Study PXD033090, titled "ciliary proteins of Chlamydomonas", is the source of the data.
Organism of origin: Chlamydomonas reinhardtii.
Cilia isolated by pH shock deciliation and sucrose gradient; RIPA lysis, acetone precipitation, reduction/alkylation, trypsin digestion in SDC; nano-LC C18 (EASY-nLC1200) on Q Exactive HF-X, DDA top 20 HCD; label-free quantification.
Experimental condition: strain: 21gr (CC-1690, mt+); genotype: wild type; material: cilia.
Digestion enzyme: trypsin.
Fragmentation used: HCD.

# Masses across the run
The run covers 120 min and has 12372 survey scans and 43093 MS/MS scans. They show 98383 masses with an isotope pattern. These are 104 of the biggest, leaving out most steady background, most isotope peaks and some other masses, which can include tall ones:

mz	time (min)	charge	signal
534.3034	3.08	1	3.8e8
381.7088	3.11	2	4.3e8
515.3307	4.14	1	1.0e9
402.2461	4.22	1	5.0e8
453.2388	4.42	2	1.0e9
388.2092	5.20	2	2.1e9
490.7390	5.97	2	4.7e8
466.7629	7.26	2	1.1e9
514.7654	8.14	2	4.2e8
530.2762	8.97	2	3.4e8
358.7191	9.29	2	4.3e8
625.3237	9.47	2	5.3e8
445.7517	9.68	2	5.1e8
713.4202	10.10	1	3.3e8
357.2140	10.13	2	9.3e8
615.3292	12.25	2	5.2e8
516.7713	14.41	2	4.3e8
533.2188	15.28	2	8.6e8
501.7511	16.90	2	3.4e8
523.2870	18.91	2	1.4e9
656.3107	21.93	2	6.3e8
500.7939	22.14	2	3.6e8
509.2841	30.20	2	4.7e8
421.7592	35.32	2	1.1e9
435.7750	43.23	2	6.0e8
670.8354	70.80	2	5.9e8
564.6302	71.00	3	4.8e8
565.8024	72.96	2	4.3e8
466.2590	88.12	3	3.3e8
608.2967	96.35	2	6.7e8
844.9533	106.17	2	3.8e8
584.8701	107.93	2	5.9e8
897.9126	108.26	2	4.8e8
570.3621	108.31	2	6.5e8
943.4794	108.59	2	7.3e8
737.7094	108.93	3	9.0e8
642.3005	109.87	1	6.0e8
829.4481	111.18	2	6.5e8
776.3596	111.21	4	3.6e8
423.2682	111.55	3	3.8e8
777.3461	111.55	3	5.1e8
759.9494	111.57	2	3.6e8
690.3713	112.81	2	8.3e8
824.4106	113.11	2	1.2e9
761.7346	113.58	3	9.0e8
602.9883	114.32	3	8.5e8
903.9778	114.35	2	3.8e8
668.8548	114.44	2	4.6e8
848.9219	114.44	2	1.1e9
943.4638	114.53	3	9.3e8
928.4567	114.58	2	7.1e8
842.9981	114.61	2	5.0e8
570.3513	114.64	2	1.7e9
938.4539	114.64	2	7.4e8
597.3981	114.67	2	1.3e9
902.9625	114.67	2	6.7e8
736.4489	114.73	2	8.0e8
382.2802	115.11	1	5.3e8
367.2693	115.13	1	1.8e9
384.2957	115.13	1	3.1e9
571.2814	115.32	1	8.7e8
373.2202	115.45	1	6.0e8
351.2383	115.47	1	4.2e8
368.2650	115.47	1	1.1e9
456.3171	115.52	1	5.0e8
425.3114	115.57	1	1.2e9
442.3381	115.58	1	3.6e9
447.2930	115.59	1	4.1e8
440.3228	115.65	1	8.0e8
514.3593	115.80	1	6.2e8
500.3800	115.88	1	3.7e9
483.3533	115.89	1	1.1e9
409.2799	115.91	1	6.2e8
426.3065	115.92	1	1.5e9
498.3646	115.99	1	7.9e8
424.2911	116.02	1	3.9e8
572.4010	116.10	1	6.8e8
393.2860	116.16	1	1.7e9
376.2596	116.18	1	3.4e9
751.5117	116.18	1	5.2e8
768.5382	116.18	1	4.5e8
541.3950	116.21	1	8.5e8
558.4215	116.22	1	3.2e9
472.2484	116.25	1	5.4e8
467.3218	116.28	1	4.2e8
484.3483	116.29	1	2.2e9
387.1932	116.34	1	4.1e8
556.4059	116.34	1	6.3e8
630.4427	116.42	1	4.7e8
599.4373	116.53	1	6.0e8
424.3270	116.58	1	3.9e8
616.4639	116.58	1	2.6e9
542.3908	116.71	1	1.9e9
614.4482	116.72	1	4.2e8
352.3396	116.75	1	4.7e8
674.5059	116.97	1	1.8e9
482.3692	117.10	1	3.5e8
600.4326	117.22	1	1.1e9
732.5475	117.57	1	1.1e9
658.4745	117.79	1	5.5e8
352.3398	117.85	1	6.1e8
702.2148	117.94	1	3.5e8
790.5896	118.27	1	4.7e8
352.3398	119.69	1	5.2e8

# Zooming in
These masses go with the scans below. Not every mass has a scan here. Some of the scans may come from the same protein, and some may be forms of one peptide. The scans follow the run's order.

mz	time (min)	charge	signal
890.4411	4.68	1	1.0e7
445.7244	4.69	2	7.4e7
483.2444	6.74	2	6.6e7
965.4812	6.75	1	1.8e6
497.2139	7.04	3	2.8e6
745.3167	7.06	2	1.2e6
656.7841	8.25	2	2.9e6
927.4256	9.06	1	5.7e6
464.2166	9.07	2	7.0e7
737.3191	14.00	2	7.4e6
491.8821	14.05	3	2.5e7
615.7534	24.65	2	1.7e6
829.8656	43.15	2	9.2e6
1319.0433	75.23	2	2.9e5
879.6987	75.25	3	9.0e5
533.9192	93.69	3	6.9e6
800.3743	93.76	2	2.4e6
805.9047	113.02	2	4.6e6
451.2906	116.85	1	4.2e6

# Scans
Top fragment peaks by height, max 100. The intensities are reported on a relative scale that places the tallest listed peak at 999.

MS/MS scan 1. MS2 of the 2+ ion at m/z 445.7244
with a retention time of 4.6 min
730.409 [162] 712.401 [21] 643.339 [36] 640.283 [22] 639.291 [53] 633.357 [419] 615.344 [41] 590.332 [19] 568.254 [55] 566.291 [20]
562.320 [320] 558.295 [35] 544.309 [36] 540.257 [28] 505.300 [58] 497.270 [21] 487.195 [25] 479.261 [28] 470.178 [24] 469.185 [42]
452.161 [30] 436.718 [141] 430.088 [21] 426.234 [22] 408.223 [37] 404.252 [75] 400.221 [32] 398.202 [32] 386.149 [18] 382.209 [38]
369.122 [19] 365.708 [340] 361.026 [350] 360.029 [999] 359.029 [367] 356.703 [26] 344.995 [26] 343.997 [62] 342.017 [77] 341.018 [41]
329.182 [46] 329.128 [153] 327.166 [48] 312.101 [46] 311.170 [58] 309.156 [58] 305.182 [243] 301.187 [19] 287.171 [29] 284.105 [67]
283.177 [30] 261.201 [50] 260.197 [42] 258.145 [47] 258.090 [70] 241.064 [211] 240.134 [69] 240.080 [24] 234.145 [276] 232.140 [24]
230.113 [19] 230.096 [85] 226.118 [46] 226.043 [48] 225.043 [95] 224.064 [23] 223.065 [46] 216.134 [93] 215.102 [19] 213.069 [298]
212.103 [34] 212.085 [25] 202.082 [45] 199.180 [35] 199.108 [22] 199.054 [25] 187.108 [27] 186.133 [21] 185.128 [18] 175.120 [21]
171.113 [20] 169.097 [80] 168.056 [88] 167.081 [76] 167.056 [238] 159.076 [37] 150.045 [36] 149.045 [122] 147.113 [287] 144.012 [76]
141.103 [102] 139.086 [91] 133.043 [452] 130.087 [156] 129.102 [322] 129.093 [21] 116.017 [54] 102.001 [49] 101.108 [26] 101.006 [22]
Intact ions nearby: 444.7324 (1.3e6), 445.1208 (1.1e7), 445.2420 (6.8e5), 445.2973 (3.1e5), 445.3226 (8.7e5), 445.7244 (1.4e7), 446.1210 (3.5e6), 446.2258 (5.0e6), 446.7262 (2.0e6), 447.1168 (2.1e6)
Call: C[Carbamidomethyl]PAGTVASK
Confidence: 99%
Protein: Tyrosine-protein kinase ephrin type A/B receptor-like domain-containing protein (CHLRE_16g650600v5, A8J9H7)
Annotation: 147.113 y1 +K | 234.145 y2 +S | 305.182 y3 +A | 404.252 y4 +V | 505.300 y5 +T | 562.320 y6 +G | 633.357 y7 +A | 730.409 y8 +P | 365.708 y8++ | 258.090 b2 +C[Carbamidomethyl]P | 329.128 b3 +A | 386.149 b4 +G | 487.195 b5 +T | 129.102 y1-H2O | 130.087 y1-NH3 | 216.134 y2-H2O | 287.171 y3-H2O | 544.309 y6-H2O | 615.344 y7-H2O | 712.401 y8-H2O | 356.703 y8-H2O++ | 240.080 b2-H2O | 469.185 b5-H2O | 568.254 b6-H2O | 639.291 b7-H2O | 133.043 a1 | 230.096 a2 | 436.718 precursor-H2O++ | 141.103 int(PA-CO) | 159.076 int(GT) | 169.097 int(PA) | 171.113 int(VA) | 212.103 int(AGT-H2O) | 226.118 int(PAG) | 230.113 int(AGT) | 240.134 int(GTV-H2O) | 258.145 int(GTV) | 327.166 int(PAGT) | 329.182 int(AGTV) | 426.234 int(PAGTV) | 497.270 int(PAGTVA) | 101.108 imm K

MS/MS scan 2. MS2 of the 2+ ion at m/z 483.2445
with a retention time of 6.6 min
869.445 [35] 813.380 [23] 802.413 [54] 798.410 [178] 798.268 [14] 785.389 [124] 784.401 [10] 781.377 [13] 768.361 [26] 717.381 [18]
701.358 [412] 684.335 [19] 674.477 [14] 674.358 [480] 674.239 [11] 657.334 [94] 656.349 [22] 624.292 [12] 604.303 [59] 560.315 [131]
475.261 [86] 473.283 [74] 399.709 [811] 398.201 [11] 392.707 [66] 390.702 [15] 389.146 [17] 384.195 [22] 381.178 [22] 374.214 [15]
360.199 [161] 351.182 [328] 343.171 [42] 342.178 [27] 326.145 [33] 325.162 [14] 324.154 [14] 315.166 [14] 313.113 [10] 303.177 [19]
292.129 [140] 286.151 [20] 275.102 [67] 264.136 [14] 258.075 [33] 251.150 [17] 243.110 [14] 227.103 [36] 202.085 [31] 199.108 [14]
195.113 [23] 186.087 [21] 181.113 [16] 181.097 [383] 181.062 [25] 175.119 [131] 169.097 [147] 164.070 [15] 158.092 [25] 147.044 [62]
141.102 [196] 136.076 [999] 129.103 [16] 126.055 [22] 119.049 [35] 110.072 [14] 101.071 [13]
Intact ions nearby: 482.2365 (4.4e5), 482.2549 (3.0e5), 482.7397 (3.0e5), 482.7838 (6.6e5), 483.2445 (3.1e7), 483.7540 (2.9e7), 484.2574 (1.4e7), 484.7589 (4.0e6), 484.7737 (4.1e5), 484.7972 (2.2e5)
Call: YQNSIGQR
Confidence: 99%
Protein: Tyrosine-protein kinase ephrin type A/B receptor-like domain-containing protein (CHLRE_16g650600v5, A8J9H7)
Annotation: 175.119 y1 +R | 303.177 y2 +Q | 360.199 y3 +G | 473.283 y4 +I | 560.315 y5 +S | 674.358 y6 +N | 802.413 y7 +Q | 292.129 b2 +YQ | 158.092 y1-NH3 | 286.151 y2-NH3 | 343.171 y3-NH3 | 656.349 y6-H2O | 657.334 y6-NH3 | 784.401 y7-H2O | 785.389 y7-NH3 | 392.707 y7-H2O++ | 275.102 b2-NH3 | 389.146 b3-NH3 | 264.136 a2 | 186.087 int(GQ) | 243.110 int(QN) | 315.166 int(NSI) | 101.071 imm Q | 136.076 imm Y

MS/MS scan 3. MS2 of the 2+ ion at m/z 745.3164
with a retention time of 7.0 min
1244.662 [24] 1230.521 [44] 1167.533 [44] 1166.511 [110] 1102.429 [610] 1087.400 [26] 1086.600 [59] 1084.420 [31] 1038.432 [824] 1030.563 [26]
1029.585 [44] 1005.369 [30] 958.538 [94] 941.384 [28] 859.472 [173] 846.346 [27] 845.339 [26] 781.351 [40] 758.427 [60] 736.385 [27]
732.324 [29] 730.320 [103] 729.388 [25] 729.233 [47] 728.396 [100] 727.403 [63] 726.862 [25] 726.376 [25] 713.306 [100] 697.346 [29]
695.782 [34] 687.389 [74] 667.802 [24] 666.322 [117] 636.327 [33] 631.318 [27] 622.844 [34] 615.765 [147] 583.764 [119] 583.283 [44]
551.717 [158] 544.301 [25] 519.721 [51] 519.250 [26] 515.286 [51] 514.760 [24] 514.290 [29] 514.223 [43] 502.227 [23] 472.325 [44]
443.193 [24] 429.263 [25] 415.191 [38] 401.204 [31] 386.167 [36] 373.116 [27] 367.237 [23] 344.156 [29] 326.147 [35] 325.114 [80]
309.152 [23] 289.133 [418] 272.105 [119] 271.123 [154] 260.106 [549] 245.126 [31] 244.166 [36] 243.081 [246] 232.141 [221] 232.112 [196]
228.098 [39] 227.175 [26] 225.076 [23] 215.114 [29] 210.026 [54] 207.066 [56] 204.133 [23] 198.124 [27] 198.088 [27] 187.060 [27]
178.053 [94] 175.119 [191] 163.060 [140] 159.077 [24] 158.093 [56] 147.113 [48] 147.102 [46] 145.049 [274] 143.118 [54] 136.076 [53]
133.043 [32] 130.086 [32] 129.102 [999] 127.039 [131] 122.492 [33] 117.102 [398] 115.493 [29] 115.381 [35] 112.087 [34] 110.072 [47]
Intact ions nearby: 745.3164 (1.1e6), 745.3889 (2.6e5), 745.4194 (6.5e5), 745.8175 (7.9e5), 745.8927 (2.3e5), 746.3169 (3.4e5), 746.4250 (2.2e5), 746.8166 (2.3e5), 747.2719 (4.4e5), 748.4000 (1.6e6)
Call: VC[Carbamidomethyl]KPC[Carbamidomethyl]DM[Oxidation]GTYSR
Confidence: 99%
Protein: Tyrosine-protein kinase ephrin type A/B receptor-like domain-containing protein (CHLRE_16g650600v5, A8J9H7)
Annotation: 175.119 y1 +R | 583.283 y5 | 730.320 y6 +M[Oxidation] | 845.339 y7 +D | 1005.369 y8 +C[Carbamidomethyl] | 1102.429 y9 +P | 551.717 y9++ | 1230.521 y10 +K | 615.765 y10++ | 695.782 y11++ +C[Carbamidomethyl] | 260.106 b2 +VC[Carbamidomethyl] | 158.093 y1-NH3 | 245.126 y2-NH3 | 666.322 y6-CH4SO | 781.351 y7-CH4SO | 1038.432 y9-CH4SO | 1084.420 y9-H2O | 519.721 y9-CH4SO++ | 583.764 y10-CH4SO++ | 232.112 a2 | 373.116 int(PC[Carbamidomethyl]D) | 112.087 imm R-NH3 | 133.043 imm C(cam) | 136.076 imm Y | 846.346 y7 isotope

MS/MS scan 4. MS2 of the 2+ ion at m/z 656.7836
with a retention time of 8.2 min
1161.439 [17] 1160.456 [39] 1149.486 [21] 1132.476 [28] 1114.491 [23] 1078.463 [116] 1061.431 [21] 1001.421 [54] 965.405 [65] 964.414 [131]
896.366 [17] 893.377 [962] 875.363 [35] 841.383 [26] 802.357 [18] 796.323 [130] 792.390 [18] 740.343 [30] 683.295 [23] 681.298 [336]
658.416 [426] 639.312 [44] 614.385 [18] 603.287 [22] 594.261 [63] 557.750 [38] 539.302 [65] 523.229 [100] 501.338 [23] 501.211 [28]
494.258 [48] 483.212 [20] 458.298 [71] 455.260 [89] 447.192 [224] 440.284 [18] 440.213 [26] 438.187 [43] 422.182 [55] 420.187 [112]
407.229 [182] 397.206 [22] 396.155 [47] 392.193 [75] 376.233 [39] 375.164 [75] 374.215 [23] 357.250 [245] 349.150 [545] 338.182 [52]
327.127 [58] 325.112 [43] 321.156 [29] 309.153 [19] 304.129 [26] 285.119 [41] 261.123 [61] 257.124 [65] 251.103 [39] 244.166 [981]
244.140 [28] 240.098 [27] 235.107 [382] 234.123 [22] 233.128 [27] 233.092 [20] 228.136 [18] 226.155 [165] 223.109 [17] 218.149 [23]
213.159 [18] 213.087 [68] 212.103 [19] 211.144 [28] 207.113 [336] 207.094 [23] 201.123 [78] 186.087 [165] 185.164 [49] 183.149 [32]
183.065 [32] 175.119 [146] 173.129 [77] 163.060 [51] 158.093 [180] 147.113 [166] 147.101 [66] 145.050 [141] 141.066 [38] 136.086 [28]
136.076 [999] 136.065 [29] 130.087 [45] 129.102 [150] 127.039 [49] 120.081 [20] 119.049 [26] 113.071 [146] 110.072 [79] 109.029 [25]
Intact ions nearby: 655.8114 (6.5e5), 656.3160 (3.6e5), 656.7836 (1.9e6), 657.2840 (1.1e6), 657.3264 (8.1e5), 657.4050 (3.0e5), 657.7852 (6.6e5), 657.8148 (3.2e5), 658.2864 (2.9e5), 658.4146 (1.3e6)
Call: YANAPDSATSC[Carbamidomethyl]R
Confidence: 99%
Protein: Tyrosine-protein kinase ephrin type A/B receptor-like domain-containing protein (CHLRE_16g650600v5, A8J9H7)
Annotation: 175.119 y1 +R | 422.182 y3 +SC[Carbamidomethyl] | 523.229 y4 +T | 594.261 y5 +A | 681.298 y6 +S | 796.323 y7 +D | 893.377 y8 +P | 447.192 y8++ | 964.414 y9 +A | 1078.463 y10 +N | 1149.486 y11 +A | 235.107 b2 +YA | 349.150 b3 +N | 420.187 b4 +A | 158.093 y1-NH3 | 875.363 y8-H2O | 438.187 y8-H2O++ | 1061.431 y10-NH3 | 1132.476 y11-NH3 | 207.113 a2 | 321.156 a3 | 392.193 a4 | 186.087 int(AN) | 213.087 int(PD) | 257.124 int(ANA) | 136.076 imm Y

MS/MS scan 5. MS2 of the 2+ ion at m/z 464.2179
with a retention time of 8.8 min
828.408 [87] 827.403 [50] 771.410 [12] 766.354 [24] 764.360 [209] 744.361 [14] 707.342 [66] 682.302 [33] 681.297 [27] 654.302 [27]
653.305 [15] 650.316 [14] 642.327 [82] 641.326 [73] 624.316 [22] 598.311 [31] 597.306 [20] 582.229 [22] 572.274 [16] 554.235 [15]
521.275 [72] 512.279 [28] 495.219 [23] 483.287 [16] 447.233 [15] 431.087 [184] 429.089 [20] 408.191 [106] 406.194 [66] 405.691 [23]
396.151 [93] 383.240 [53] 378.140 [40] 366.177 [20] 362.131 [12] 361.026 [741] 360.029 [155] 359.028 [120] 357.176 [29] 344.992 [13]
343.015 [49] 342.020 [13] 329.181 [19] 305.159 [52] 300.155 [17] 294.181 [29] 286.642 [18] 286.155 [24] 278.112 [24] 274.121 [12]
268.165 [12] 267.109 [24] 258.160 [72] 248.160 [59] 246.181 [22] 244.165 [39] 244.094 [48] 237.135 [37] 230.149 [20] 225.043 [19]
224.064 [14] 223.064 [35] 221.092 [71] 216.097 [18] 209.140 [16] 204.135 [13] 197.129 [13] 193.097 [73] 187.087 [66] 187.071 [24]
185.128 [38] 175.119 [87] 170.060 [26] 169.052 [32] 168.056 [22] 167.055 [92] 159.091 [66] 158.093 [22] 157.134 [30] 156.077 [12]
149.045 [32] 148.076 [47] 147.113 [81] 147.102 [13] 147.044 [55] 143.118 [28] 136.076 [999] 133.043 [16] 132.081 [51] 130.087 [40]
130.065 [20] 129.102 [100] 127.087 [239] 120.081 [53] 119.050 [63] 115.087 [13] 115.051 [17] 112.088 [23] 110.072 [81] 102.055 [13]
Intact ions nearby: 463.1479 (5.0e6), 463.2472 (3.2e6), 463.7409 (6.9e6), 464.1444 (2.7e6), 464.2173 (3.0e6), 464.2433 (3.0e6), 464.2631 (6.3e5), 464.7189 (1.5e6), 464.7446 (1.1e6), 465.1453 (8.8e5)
Call: YGGELC[Carbamidomethyl]TK
Confidence: 99%
Protein: Tyrosine-protein kinase ephrin type A/B receptor-like domain-containing protein (CHLRE_16g650600v5, A8J9H7)
Annotation: 147.113 y1 +K | 248.160 y2 +T | 408.191 y3 +C[Carbamidomethyl] | 521.275 y4 +L | 650.316 y5 +E | 707.342 y6 +G | 764.360 y7 +G | 221.092 b2 +YG | 278.112 b3 +G | 129.102 y1-H2O | 130.087 y1-NH3 | 230.149 y2-H2O | 193.097 a2 | 244.094 int(GGE) | 300.155 int(GEL) | 357.176 int(GGEL) | 102.055 imm E | 133.043 imm C(cam) | 136.076 imm Y

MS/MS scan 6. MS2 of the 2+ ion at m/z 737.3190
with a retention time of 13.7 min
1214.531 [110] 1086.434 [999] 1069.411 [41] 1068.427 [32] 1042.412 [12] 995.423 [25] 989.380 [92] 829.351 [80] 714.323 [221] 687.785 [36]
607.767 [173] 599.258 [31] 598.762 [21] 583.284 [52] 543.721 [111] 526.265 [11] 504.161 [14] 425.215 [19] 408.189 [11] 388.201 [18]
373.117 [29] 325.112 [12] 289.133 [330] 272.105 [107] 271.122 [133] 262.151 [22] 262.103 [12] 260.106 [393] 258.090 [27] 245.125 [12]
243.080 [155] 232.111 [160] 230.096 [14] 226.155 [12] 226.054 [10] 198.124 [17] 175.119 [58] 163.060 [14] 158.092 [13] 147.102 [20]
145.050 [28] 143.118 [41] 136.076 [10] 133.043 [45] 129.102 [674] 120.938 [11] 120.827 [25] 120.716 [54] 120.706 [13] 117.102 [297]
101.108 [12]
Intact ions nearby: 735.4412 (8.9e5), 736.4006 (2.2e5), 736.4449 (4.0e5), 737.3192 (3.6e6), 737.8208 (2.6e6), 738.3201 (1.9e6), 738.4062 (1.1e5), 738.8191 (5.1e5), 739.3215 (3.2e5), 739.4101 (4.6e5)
Against scan 3, the neutral mass is about 15.99 Da lighter. Recurring here: scan 3's b2, y1 and y5. Shifted by that mass, divided by the ion's charge: that scan's y6 to 714.323, y7 to 829.351, y8 to 989.380, y9 to 1086.434, y9++ to 543.721.
Call: VC[Carbamidomethyl]KPC[Carbamidomethyl]DMGTYSR
Confidence: 99%
Protein: Tyrosine-protein kinase ephrin type A/B receptor-like domain-containing protein (CHLRE_16g650600v5, A8J9H7)
Annotation: 175.119 y1 +R | 262.151 y2 +S | 425.215 y3 +Y | 526.265 y4 +T | 583.284 y5 +G | 714.323 y6 +M | 829.351 y7 +D | 989.380 y8 +C[Carbamidomethyl] | 1086.434 y9 +P | 543.721 y9++ | 1214.531 y10 +K | 607.767 y10++ | 687.785 y11++ +C[Carbamidomethyl] | 260.106 b2 +VC[Carbamidomethyl] | 388.201 b3 +K | 158.092 y1-NH3 | 245.125 y2-NH3 | 408.189 y3-NH3 | 1068.427 y9-H2O | 1069.411 y9-NH3 | 598.762 y10-H2O++ | 599.258 y10-NH3++ | 232.111 a2 | 226.155 int(KP) | 230.096 int(PC[Carbamidomethyl]-CO) | 258.090 int(PC[Carbamidomethyl]) | 289.133 int(C[Carbamidomethyl]K) | 373.117 int(PC[Carbamidomethyl]D) | 504.161 int(PC[Carbamidomethyl]DM) | 101.108 imm K | 133.043 imm C(cam) | 136.076 imm Y

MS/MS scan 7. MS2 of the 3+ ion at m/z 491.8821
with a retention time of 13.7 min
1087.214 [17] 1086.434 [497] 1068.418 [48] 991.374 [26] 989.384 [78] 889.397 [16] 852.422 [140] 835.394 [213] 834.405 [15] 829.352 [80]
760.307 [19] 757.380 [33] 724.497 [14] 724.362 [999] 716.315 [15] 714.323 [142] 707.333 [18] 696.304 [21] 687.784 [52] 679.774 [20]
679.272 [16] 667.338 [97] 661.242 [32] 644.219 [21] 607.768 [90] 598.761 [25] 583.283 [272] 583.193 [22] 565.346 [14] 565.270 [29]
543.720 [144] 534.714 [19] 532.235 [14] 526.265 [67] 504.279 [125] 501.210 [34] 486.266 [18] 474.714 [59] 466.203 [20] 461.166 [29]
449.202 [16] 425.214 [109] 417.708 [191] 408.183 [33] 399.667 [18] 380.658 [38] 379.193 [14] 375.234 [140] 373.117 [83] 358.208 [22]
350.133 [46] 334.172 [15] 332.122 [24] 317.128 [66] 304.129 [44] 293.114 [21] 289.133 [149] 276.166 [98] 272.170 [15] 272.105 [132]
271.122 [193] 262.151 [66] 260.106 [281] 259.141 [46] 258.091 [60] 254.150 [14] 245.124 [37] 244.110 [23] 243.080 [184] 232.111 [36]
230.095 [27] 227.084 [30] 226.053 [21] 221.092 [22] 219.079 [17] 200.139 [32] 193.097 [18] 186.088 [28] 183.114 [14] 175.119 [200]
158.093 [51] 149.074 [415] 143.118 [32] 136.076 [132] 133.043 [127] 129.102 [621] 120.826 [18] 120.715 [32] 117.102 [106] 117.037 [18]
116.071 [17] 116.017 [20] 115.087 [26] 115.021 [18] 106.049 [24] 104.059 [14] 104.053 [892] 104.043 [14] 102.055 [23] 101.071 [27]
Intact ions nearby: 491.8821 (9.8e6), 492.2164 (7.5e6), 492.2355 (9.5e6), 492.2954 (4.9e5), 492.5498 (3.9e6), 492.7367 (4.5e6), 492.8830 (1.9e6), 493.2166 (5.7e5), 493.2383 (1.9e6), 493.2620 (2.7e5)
Same neutral mass as scan 6, in a different charge state and at about the same time. Recurring here: scan 6's y5, y6, y7, y8, y9, y9++, y10++ and y11++.
Call: VC[Carbamidomethyl]KPC[Carbamidomethyl]DMGTYSR
Confidence: 99%
Protein: Tyrosine-protein kinase ephrin type A/B receptor-like domain-containing protein (CHLRE_16g650600v5, A8J9H7)
Annotation: 175.119 y1 +R | 262.151 y2 +S | 425.214 y3 +Y | 526.265 y4 +T | 583.283 y5 +G | 714.323 y6 +M | 829.352 y7 +D | 989.384 y8 +C[Carbamidomethyl] | 1086.434 y9 +P | 543.720 y9++ | 607.768 y10++ +K | 687.784 y11++ +C[Carbamidomethyl] | 260.106 b2 +VC[Carbamidomethyl] | 760.307 b6 | 380.658 b6++ | 158.093 y1-NH3 | 245.124 y2-NH3 | 408.183 y3-NH3 | 565.270 y5-H2O | 1068.418 y9-H2O | 534.714 y9-H2O++ | 598.761 y10-H2O++ | 679.272 y11-NH3++ | 232.111 a2 | 373.117 int(PC[Carbamidomethyl]D) | 501.210 int(KPC[Carbamidomethyl]D) | 104.053 imm M | 133.043 imm C(cam) | 136.076 imm Y | 679.774 y11-NH3++ isotope
Apparently also in the isolation window: MQGYEVTR, 2+, precursor 492.23. Ions: 276.166 y2 | 317.128 b3 | 375.234 y3 | 504.279 y4 | 667.338 y5 | 724.362 y6 | 852.422 y7

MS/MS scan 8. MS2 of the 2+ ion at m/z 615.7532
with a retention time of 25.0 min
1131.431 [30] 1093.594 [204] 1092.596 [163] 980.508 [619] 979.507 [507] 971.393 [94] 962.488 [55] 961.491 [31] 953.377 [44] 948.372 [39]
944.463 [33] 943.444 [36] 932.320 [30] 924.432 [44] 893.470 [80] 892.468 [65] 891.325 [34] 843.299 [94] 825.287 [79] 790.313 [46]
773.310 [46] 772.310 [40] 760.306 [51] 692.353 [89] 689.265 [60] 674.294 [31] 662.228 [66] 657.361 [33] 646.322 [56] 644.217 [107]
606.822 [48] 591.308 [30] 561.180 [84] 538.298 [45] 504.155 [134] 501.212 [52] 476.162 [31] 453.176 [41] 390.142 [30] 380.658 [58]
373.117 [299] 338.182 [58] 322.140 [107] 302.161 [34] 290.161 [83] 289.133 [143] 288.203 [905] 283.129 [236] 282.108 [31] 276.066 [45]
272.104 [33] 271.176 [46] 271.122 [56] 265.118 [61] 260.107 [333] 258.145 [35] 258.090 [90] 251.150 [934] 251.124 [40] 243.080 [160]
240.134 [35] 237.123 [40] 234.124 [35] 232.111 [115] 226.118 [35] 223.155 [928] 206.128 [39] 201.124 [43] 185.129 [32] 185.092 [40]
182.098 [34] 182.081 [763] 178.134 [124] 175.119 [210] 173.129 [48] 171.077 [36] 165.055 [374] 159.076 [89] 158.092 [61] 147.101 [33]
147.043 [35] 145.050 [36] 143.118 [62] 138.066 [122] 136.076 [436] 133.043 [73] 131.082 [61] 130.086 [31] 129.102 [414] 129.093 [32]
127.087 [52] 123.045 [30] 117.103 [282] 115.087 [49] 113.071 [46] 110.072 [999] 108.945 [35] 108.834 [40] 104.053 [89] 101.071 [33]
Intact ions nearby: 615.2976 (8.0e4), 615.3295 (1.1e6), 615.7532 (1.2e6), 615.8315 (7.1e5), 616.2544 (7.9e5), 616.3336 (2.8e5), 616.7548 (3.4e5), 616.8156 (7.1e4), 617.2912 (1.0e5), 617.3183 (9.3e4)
Compared with scan 6, the neutral mass is about 243.13 Da lighter. Recurring here: that scan's b2. Shifted by that mass: scan 6's y3 to 182.081 (y1 here), y4 to 283.129 (y2 here), y9 to 843.299 (y7 here), y10 to 971.393 (y8 here).
Call: VC[Carbamidomethyl]KPC[Carbamidomethyl]DMGTY
Confidence: 99%
Protein: Tyrosine-protein kinase ephrin type A/B receptor-like domain-containing protein (CHLRE_16g650600v5, A8J9H7)
Annotation: 182.081 y1 +Y | 283.129 y2 +T | 843.299 y7 | 971.393 y8 +K | 1131.431 y9 +C[Carbamidomethyl] | 260.107 b2 +VC[Carbamidomethyl] | 760.306 b6 | 380.658 b6++ | 948.372 b8 +MG | 265.118 y2-H2O | 322.140 y3-H2O | 453.176 y4-H2O | 825.287 y7-H2O | 953.377 y8-H2O | 232.111 a2 | 373.117 int(PC[Carbamidomethyl]D) | 501.212 int(KPC[Carbamidomethyl]D) | 504.155 int(PC[Carbamidomethyl]DM) | 561.180 int(PC[Carbamidomethyl]DMG) | 662.228 int(PC[Carbamidomethyl]DMGT) | 104.053 imm M | 133.043 imm C(cam) | 136.076 imm Y

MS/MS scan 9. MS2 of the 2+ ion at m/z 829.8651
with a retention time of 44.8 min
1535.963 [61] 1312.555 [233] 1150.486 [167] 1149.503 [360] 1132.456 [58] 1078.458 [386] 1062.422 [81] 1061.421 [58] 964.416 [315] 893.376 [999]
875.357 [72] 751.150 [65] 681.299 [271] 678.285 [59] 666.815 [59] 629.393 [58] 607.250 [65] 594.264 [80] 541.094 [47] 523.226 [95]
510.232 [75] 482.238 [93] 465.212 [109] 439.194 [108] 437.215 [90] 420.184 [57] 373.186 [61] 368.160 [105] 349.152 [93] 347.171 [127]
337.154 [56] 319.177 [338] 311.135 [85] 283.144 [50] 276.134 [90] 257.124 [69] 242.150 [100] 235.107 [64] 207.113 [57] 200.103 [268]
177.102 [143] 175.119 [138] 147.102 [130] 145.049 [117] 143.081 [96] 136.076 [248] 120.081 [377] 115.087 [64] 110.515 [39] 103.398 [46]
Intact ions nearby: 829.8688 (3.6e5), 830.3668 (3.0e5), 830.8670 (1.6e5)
Relative to scan 4, the neutral mass is about 346.16 Da heavier. Recurring here: scan 4's y1, y4, y5, y6, y8, y9, y10 and y11.
Call: AAGFYANAPDSATSC[Carbamidomethyl]R
Confidence: 99%
Protein: Tyrosine-protein kinase ephrin type A/B receptor-like domain-containing protein (CHLRE_16g650600v5, A8J9H7)
Annotation: 175.119 y1 +R | 523.226 y4 +TSC[Carbamidomethyl] | 594.264 y5 +A | 681.299 y6 +S | 893.376 y8 +PD | 964.416 y9 +A | 1078.458 y10 +N | 1149.503 y11 +A | 1312.555 y12 +Y | 143.081 b2 +AA | 200.103 b3 +G | 347.171 b4 +F | 510.232 b5 +Y | 875.357 y8-H2O | 1061.421 y10-NH3 | 1132.456 y11-NH3 | 678.285 b7-NH3 | 115.087 a2 | 319.177 a4 | 482.238 a5 | 207.113 int(YA-CO) | 235.107 int(YA) | 257.124 int(ANA) | 276.134 int(AGF) | 349.152 int(YAN) | 368.160 int(GFY) | 420.184 int(YANA) | 439.194 int(AGFY) | 120.081 imm F | 136.076 imm Y

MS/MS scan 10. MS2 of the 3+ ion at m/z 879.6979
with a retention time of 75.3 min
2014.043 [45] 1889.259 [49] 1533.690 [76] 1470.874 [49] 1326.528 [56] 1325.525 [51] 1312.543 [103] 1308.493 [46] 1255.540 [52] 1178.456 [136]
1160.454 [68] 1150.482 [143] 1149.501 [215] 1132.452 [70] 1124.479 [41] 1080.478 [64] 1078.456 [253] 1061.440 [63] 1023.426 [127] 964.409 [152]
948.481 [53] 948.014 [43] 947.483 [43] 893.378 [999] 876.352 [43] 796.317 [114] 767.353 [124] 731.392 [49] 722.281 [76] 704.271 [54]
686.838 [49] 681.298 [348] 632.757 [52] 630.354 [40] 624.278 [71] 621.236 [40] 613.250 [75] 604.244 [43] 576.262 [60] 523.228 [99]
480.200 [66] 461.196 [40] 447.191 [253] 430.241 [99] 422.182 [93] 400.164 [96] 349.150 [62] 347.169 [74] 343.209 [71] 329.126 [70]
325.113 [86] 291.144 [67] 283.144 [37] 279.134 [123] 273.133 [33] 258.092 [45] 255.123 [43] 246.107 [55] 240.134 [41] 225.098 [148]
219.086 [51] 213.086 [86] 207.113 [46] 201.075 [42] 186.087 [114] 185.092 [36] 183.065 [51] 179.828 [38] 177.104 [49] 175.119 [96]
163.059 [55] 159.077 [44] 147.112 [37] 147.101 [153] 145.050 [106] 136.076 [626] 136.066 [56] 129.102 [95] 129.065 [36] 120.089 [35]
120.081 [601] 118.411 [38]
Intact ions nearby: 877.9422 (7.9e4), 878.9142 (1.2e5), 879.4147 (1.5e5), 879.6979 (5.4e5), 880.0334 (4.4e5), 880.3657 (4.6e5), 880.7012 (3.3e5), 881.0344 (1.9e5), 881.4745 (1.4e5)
Relative to scan 9, the neutral mass is about 978.36 Da heavier. Shared peaks include scan 9's y1, y4, y6, y8, y9, y10, y11 and y12. Shifted by that mass: that scan's b3 to 1178.456 (b12 here), b4 to 1325.525 (b13 here).
Call: TGSSQC[Carbamidomethyl]TPC[Carbamidomethyl]AAGFYANAPDSATSC[Carbamidomethyl]R
Confidence: 99%
Protein: Tyrosine-protein kinase ephrin type A/B receptor-like domain-containing protein (CHLRE_16g650600v5, A8J9H7)
Annotation: 175.119 y1 +R | 422.182 y3 +SC[Carbamidomethyl] | 523.228 y4 +T | 681.298 y6 +SA | 796.317 y7 +D | 893.378 y8 +P | 447.191 y8++ | 964.409 y9 +A | 1078.456 y10 +N | 1149.501 y11 +A | 1312.543 y12 +Y | 159.077 b2 +TG | 246.107 b3 +S | 461.196 b5 +SQ | 621.236 b6 +C[Carbamidomethyl] | 722.281 b7 +T | 1178.456 b12 | 1325.525 b13 +F | 576.262 y5-H2O | 876.352 y8-NH3 | 1061.440 y10-NH3 | 1132.452 y11-NH3 | 704.271 b7-H2O | 1160.454 b12-H2O | 1308.493 b13-NH3 | 129.065 int(AG) | 185.092 int(PD-CO) | 186.087 int(AN) | 213.086 int(PD) | 258.092 int(PC[Carbamidomethyl]) | 329.126 int(PC[Carbamidomethyl]A) | 347.169 int(AAGF) | 349.150 int(YAN) | 400.164 int(PC[Carbamidomethyl]AA) | 120.081 imm F | 136.076 imm Y | 1326.528 b13 isotope

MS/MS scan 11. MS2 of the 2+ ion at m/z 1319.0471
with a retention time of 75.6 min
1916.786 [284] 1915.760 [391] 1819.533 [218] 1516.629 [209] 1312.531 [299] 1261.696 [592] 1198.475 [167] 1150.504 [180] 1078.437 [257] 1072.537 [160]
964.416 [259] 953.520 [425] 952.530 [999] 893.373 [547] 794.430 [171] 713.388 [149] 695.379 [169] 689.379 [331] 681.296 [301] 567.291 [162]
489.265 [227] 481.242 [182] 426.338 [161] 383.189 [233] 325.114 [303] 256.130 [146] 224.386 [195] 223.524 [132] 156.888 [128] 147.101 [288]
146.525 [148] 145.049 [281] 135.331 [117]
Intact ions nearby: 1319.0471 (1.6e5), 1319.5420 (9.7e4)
Same neutral mass as scan 10, in a different charge state and at about the same time. Recurring here: that scan's y6, y8, y9, y10 and y12.
Call: TGSSQC[Carbamidomethyl]TPC[Carbamidomethyl]AAGFYANAPDSATSC[Carbamidomethyl]R
Confidence: 60%
Protein: Tyrosine-protein kinase ephrin type A/B receptor-like domain-containing protein (CHLRE_16g650600v5, A8J9H7), if the peptide is right
Annotation: 681.296 y6 | 893.373 y8 +PD | 964.416 y9 +A | 1078.437 y10 +N | 1312.531 y12 +YA | 1516.629 y14 +GF | 1915.760 y18

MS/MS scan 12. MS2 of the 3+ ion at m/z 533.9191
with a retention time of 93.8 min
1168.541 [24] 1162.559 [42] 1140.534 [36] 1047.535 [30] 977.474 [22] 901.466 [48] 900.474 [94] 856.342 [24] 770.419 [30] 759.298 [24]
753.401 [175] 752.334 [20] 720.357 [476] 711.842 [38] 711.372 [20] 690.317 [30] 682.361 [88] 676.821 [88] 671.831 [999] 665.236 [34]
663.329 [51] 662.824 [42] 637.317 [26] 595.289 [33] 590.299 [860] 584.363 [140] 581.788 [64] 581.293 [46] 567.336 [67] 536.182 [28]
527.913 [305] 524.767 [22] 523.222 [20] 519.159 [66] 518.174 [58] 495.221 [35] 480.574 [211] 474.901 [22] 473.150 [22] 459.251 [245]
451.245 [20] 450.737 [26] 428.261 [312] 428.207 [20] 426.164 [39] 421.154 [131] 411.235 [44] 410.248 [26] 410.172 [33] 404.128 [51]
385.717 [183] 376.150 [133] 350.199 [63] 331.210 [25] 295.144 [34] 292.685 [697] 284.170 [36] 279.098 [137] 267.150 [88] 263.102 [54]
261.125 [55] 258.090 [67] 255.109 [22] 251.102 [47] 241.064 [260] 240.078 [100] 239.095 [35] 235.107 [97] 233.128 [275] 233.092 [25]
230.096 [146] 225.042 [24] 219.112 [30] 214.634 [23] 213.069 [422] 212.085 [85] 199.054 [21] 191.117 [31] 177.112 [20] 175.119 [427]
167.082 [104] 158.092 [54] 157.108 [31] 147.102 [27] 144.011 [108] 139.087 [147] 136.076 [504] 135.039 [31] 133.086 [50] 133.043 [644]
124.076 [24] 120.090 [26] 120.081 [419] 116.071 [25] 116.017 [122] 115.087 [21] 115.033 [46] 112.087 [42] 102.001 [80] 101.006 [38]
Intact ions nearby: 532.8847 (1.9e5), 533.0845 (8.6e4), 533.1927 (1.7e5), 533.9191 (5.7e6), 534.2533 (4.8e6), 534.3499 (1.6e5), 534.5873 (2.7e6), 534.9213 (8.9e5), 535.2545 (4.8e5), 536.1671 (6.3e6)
Call: C[Carbamidomethyl]PYDFFADRPGVR
Confidence: 99%
Protein: Tyrosine-protein kinase ephrin type A/B receptor-like domain-containing protein (CHLRE_16g650600v5, A8J9H7)
Annotation: 175.119 y1 +R | 331.210 y3 +GV | 428.261 y4 +P | 214.634 y4++ | 584.363 y5 +R | 292.685 y5++ | 350.199 y6++ +D | 770.419 y7 +A | 385.717 y7++ | 459.251 y8++ +F | 590.299 y10++ +DF | 671.831 y11++ +Y | 720.357 y12++ +P | 480.574 y12+++ | 258.090 b2 +C[Carbamidomethyl]P | 421.154 b3 +Y | 536.182 b4 +D | 157.108 y1-H2O | 158.092 y1-NH3 | 410.248 y4-H2O | 411.235 y4-NH3 | 567.336 y5-NH3 | 284.170 y5-NH3++ | 682.361 y6-NH3 | 753.401 y7-NH3 | 900.474 y8-NH3 | 450.737 y8-NH3++ | 1047.535 y9-NH3 | 1162.559 y10-NH3 | 581.293 y10-H2O++ | 581.788 y10-NH3++ | 662.824 y11-H2O++ | 711.842 y12-NH3++ | 240.078 b2-H2O | 518.174 b4-H2O | 665.236 b5-H2O | 133.043 a1 | 230.096 a2 | 527.913 precursor-H2O+++ | 191.117 int(FA-CO) | 219.112 int(FA) | 233.128 int(PY-CO) | 235.107 int(DF-CO) | 251.102 int(YD-CO) | 261.125 int(PY) | 263.102 int(DF) | 267.150 int(FF-CO) | 279.098 int(YD) | 295.144 int(FF) | 376.150 int(PYD) | 410.172 int(DFF) | 426.164 int(YDF) | 523.222 int(PYDF) | 112.087 imm R-NH3 | 120.081 imm F | 136.076 imm Y | 663.329 y11-H2O++ isotope

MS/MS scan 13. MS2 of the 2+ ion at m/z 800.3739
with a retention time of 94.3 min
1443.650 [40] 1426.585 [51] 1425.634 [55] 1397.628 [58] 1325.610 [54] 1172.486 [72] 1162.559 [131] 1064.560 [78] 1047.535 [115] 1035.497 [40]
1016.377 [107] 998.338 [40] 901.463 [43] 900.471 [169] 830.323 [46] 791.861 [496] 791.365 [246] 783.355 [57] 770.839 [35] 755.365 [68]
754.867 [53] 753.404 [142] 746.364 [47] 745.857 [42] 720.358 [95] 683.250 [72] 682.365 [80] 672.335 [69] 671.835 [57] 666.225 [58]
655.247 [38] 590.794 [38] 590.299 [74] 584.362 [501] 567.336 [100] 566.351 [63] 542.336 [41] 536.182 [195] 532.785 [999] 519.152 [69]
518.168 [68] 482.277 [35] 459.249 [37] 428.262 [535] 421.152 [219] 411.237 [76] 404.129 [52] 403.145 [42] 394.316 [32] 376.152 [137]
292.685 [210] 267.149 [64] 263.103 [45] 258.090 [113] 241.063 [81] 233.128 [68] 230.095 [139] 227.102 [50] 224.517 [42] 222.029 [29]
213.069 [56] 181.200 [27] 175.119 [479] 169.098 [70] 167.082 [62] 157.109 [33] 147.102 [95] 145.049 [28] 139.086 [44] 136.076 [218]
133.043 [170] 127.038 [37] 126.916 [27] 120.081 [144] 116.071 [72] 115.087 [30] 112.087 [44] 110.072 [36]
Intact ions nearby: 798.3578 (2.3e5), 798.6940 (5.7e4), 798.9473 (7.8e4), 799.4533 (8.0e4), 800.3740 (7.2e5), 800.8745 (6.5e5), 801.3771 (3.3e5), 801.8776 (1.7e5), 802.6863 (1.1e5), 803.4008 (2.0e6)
Same neutral mass as scan 12, at another charge and at about the same time. Recurring here: that scan's b4, y1, y4, y5, y8++, y10++, y11++ and y12++.
Call: C[Carbamidomethyl]PYDFFADRPGVR
Confidence: 99%
Protein: Tyrosine-protein kinase ephrin type A/B receptor-like domain-containing protein (CHLRE_16g650600v5, A8J9H7)
Annotation: 175.119 y1 +R | 428.262 y4 +PGV | 584.362 y5 +R | 459.249 y8++ +FAD | 1064.560 y9 +F | 532.785 y9++ | 590.299 y10++ +D | 671.835 y11++ +Y | 720.358 y12++ +P | 258.090 b2 +C[Carbamidomethyl]P | 421.152 b3 +Y | 536.182 b4 +D | 683.250 b5 +F | 830.323 b6 +F | 1016.377 b8 +AD | 1172.486 b9 +R | 1425.634 b12 +PGV | 157.109 y1-H2O | 411.237 y4-NH3 | 567.336 y5-NH3 | 682.365 y6-NH3 | 753.404 y7-NH3 | 900.471 y8-NH3 | 1047.535 y9-NH3 | 1162.559 y10-NH3 | 403.145 b3-H2O | 518.168 b4-H2O | 133.043 a1 | 230.095 a2 | 1397.628 a12 | 791.365 precursor-H2O++ | 791.861 precursor-NH3++ | 263.103 int(DF) | 376.152 int(PYD) | 112.087 imm R-NH3 | 120.081 imm F | 136.076 imm Y | 672.335 y11++ isotope

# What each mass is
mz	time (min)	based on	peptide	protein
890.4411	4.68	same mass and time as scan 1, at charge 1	C[Carbamidomethyl]PAGTVASK	Tyrosine-protein kinase ephrin type A/B receptor-like domain-containing protein (A8J9H7)
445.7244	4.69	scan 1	C[Carbamidomethyl]PAGTVASK	Tyrosine-protein kinase ephrin type A/B receptor-like domain-containing protein (A8J9H7)
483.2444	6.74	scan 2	YQNSIGQR	Tyrosine-protein kinase ephrin type A/B receptor-like domain-containing protein (A8J9H7)
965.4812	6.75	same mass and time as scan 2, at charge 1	YQNSIGQR	Tyrosine-protein kinase ephrin type A/B receptor-like domain-containing protein (A8J9H7)
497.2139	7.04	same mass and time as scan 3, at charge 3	VC[Carbamidomethyl]KPC[Carbamidomethyl]DM[Oxidation]GTYSR	Tyrosine-protein kinase ephrin type A/B receptor-like domain-containing protein (A8J9H7)
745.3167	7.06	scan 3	VC[Carbamidomethyl]KPC[Carbamidomethyl]DM[Oxidation]GTYSR	Tyrosine-protein kinase ephrin type A/B receptor-like domain-containing protein (A8J9H7)
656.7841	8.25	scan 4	YANAPDSATSC[Carbamidomethyl]R	Tyrosine-protein kinase ephrin type A/B receptor-like domain-containing protein (A8J9H7)
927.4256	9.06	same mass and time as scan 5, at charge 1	YGGELC[Carbamidomethyl]TK	Tyrosine-protein kinase ephrin type A/B receptor-like domain-containing protein (A8J9H7)
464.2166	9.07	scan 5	YGGELC[Carbamidomethyl]TK	Tyrosine-protein kinase ephrin type A/B receptor-like domain-containing protein (A8J9H7)
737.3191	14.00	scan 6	VC[Carbamidomethyl]KPC[Carbamidomethyl]DMGTYSR	Tyrosine-protein kinase ephrin type A/B receptor-like domain-containing protein (A8J9H7)
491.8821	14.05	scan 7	VC[Carbamidomethyl]KPC[Carbamidomethyl]DMGTYSR	Tyrosine-protein kinase ephrin type A/B receptor-like domain-containing protein (A8J9H7)
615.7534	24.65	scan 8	VC[Carbamidomethyl]KPC[Carbamidomethyl]DMGTY	Tyrosine-protein kinase ephrin type A/B receptor-like domain-containing protein (A8J9H7)
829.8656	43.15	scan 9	AAGFYANAPDSATSC[Carbamidomethyl]R	Tyrosine-protein kinase ephrin type A/B receptor-like domain-containing protein (A8J9H7)
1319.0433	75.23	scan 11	TGSSQC[Carbamidomethyl]TPC[Carbamidomethyl]AAGFYANAPDSATSC[Carbamidomethyl]R (uncertain)	Tyrosine-protein kinase ephrin type A/B receptor-like domain-containing protein (A8J9H7), if the peptide is right
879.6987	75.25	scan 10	TGSSQC[Carbamidomethyl]TPC[Carbamidomethyl]AAGFYANAPDSATSC[Carbamidomethyl]R	Tyrosine-protein kinase ephrin type A/B receptor-like domain-containing protein (A8J9H7)
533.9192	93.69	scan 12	C[Carbamidomethyl]PYDFFADRPGVR	Tyrosine-protein kinase ephrin type A/B receptor-like domain-containing protein (A8J9H7)
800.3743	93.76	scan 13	C[Carbamidomethyl]PYDFFADRPGVR	Tyrosine-protein kinase ephrin type A/B receptor-like domain-containing protein (A8J9H7)
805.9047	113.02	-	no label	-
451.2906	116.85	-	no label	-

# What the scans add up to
- Scans 1, 2, 3, 4, 5, 6, 7, 8, 9, 10, 12 and 13: 9 peptides of Tyrosine-protein kinase ephrin type A/B receptor-like domain-containing protein (CHLRE_16g650600v5, A8J9H7). These scans cover residues 1705-1766 and 1797-1809 of its 1987 residues. Scan 11 may belong here too.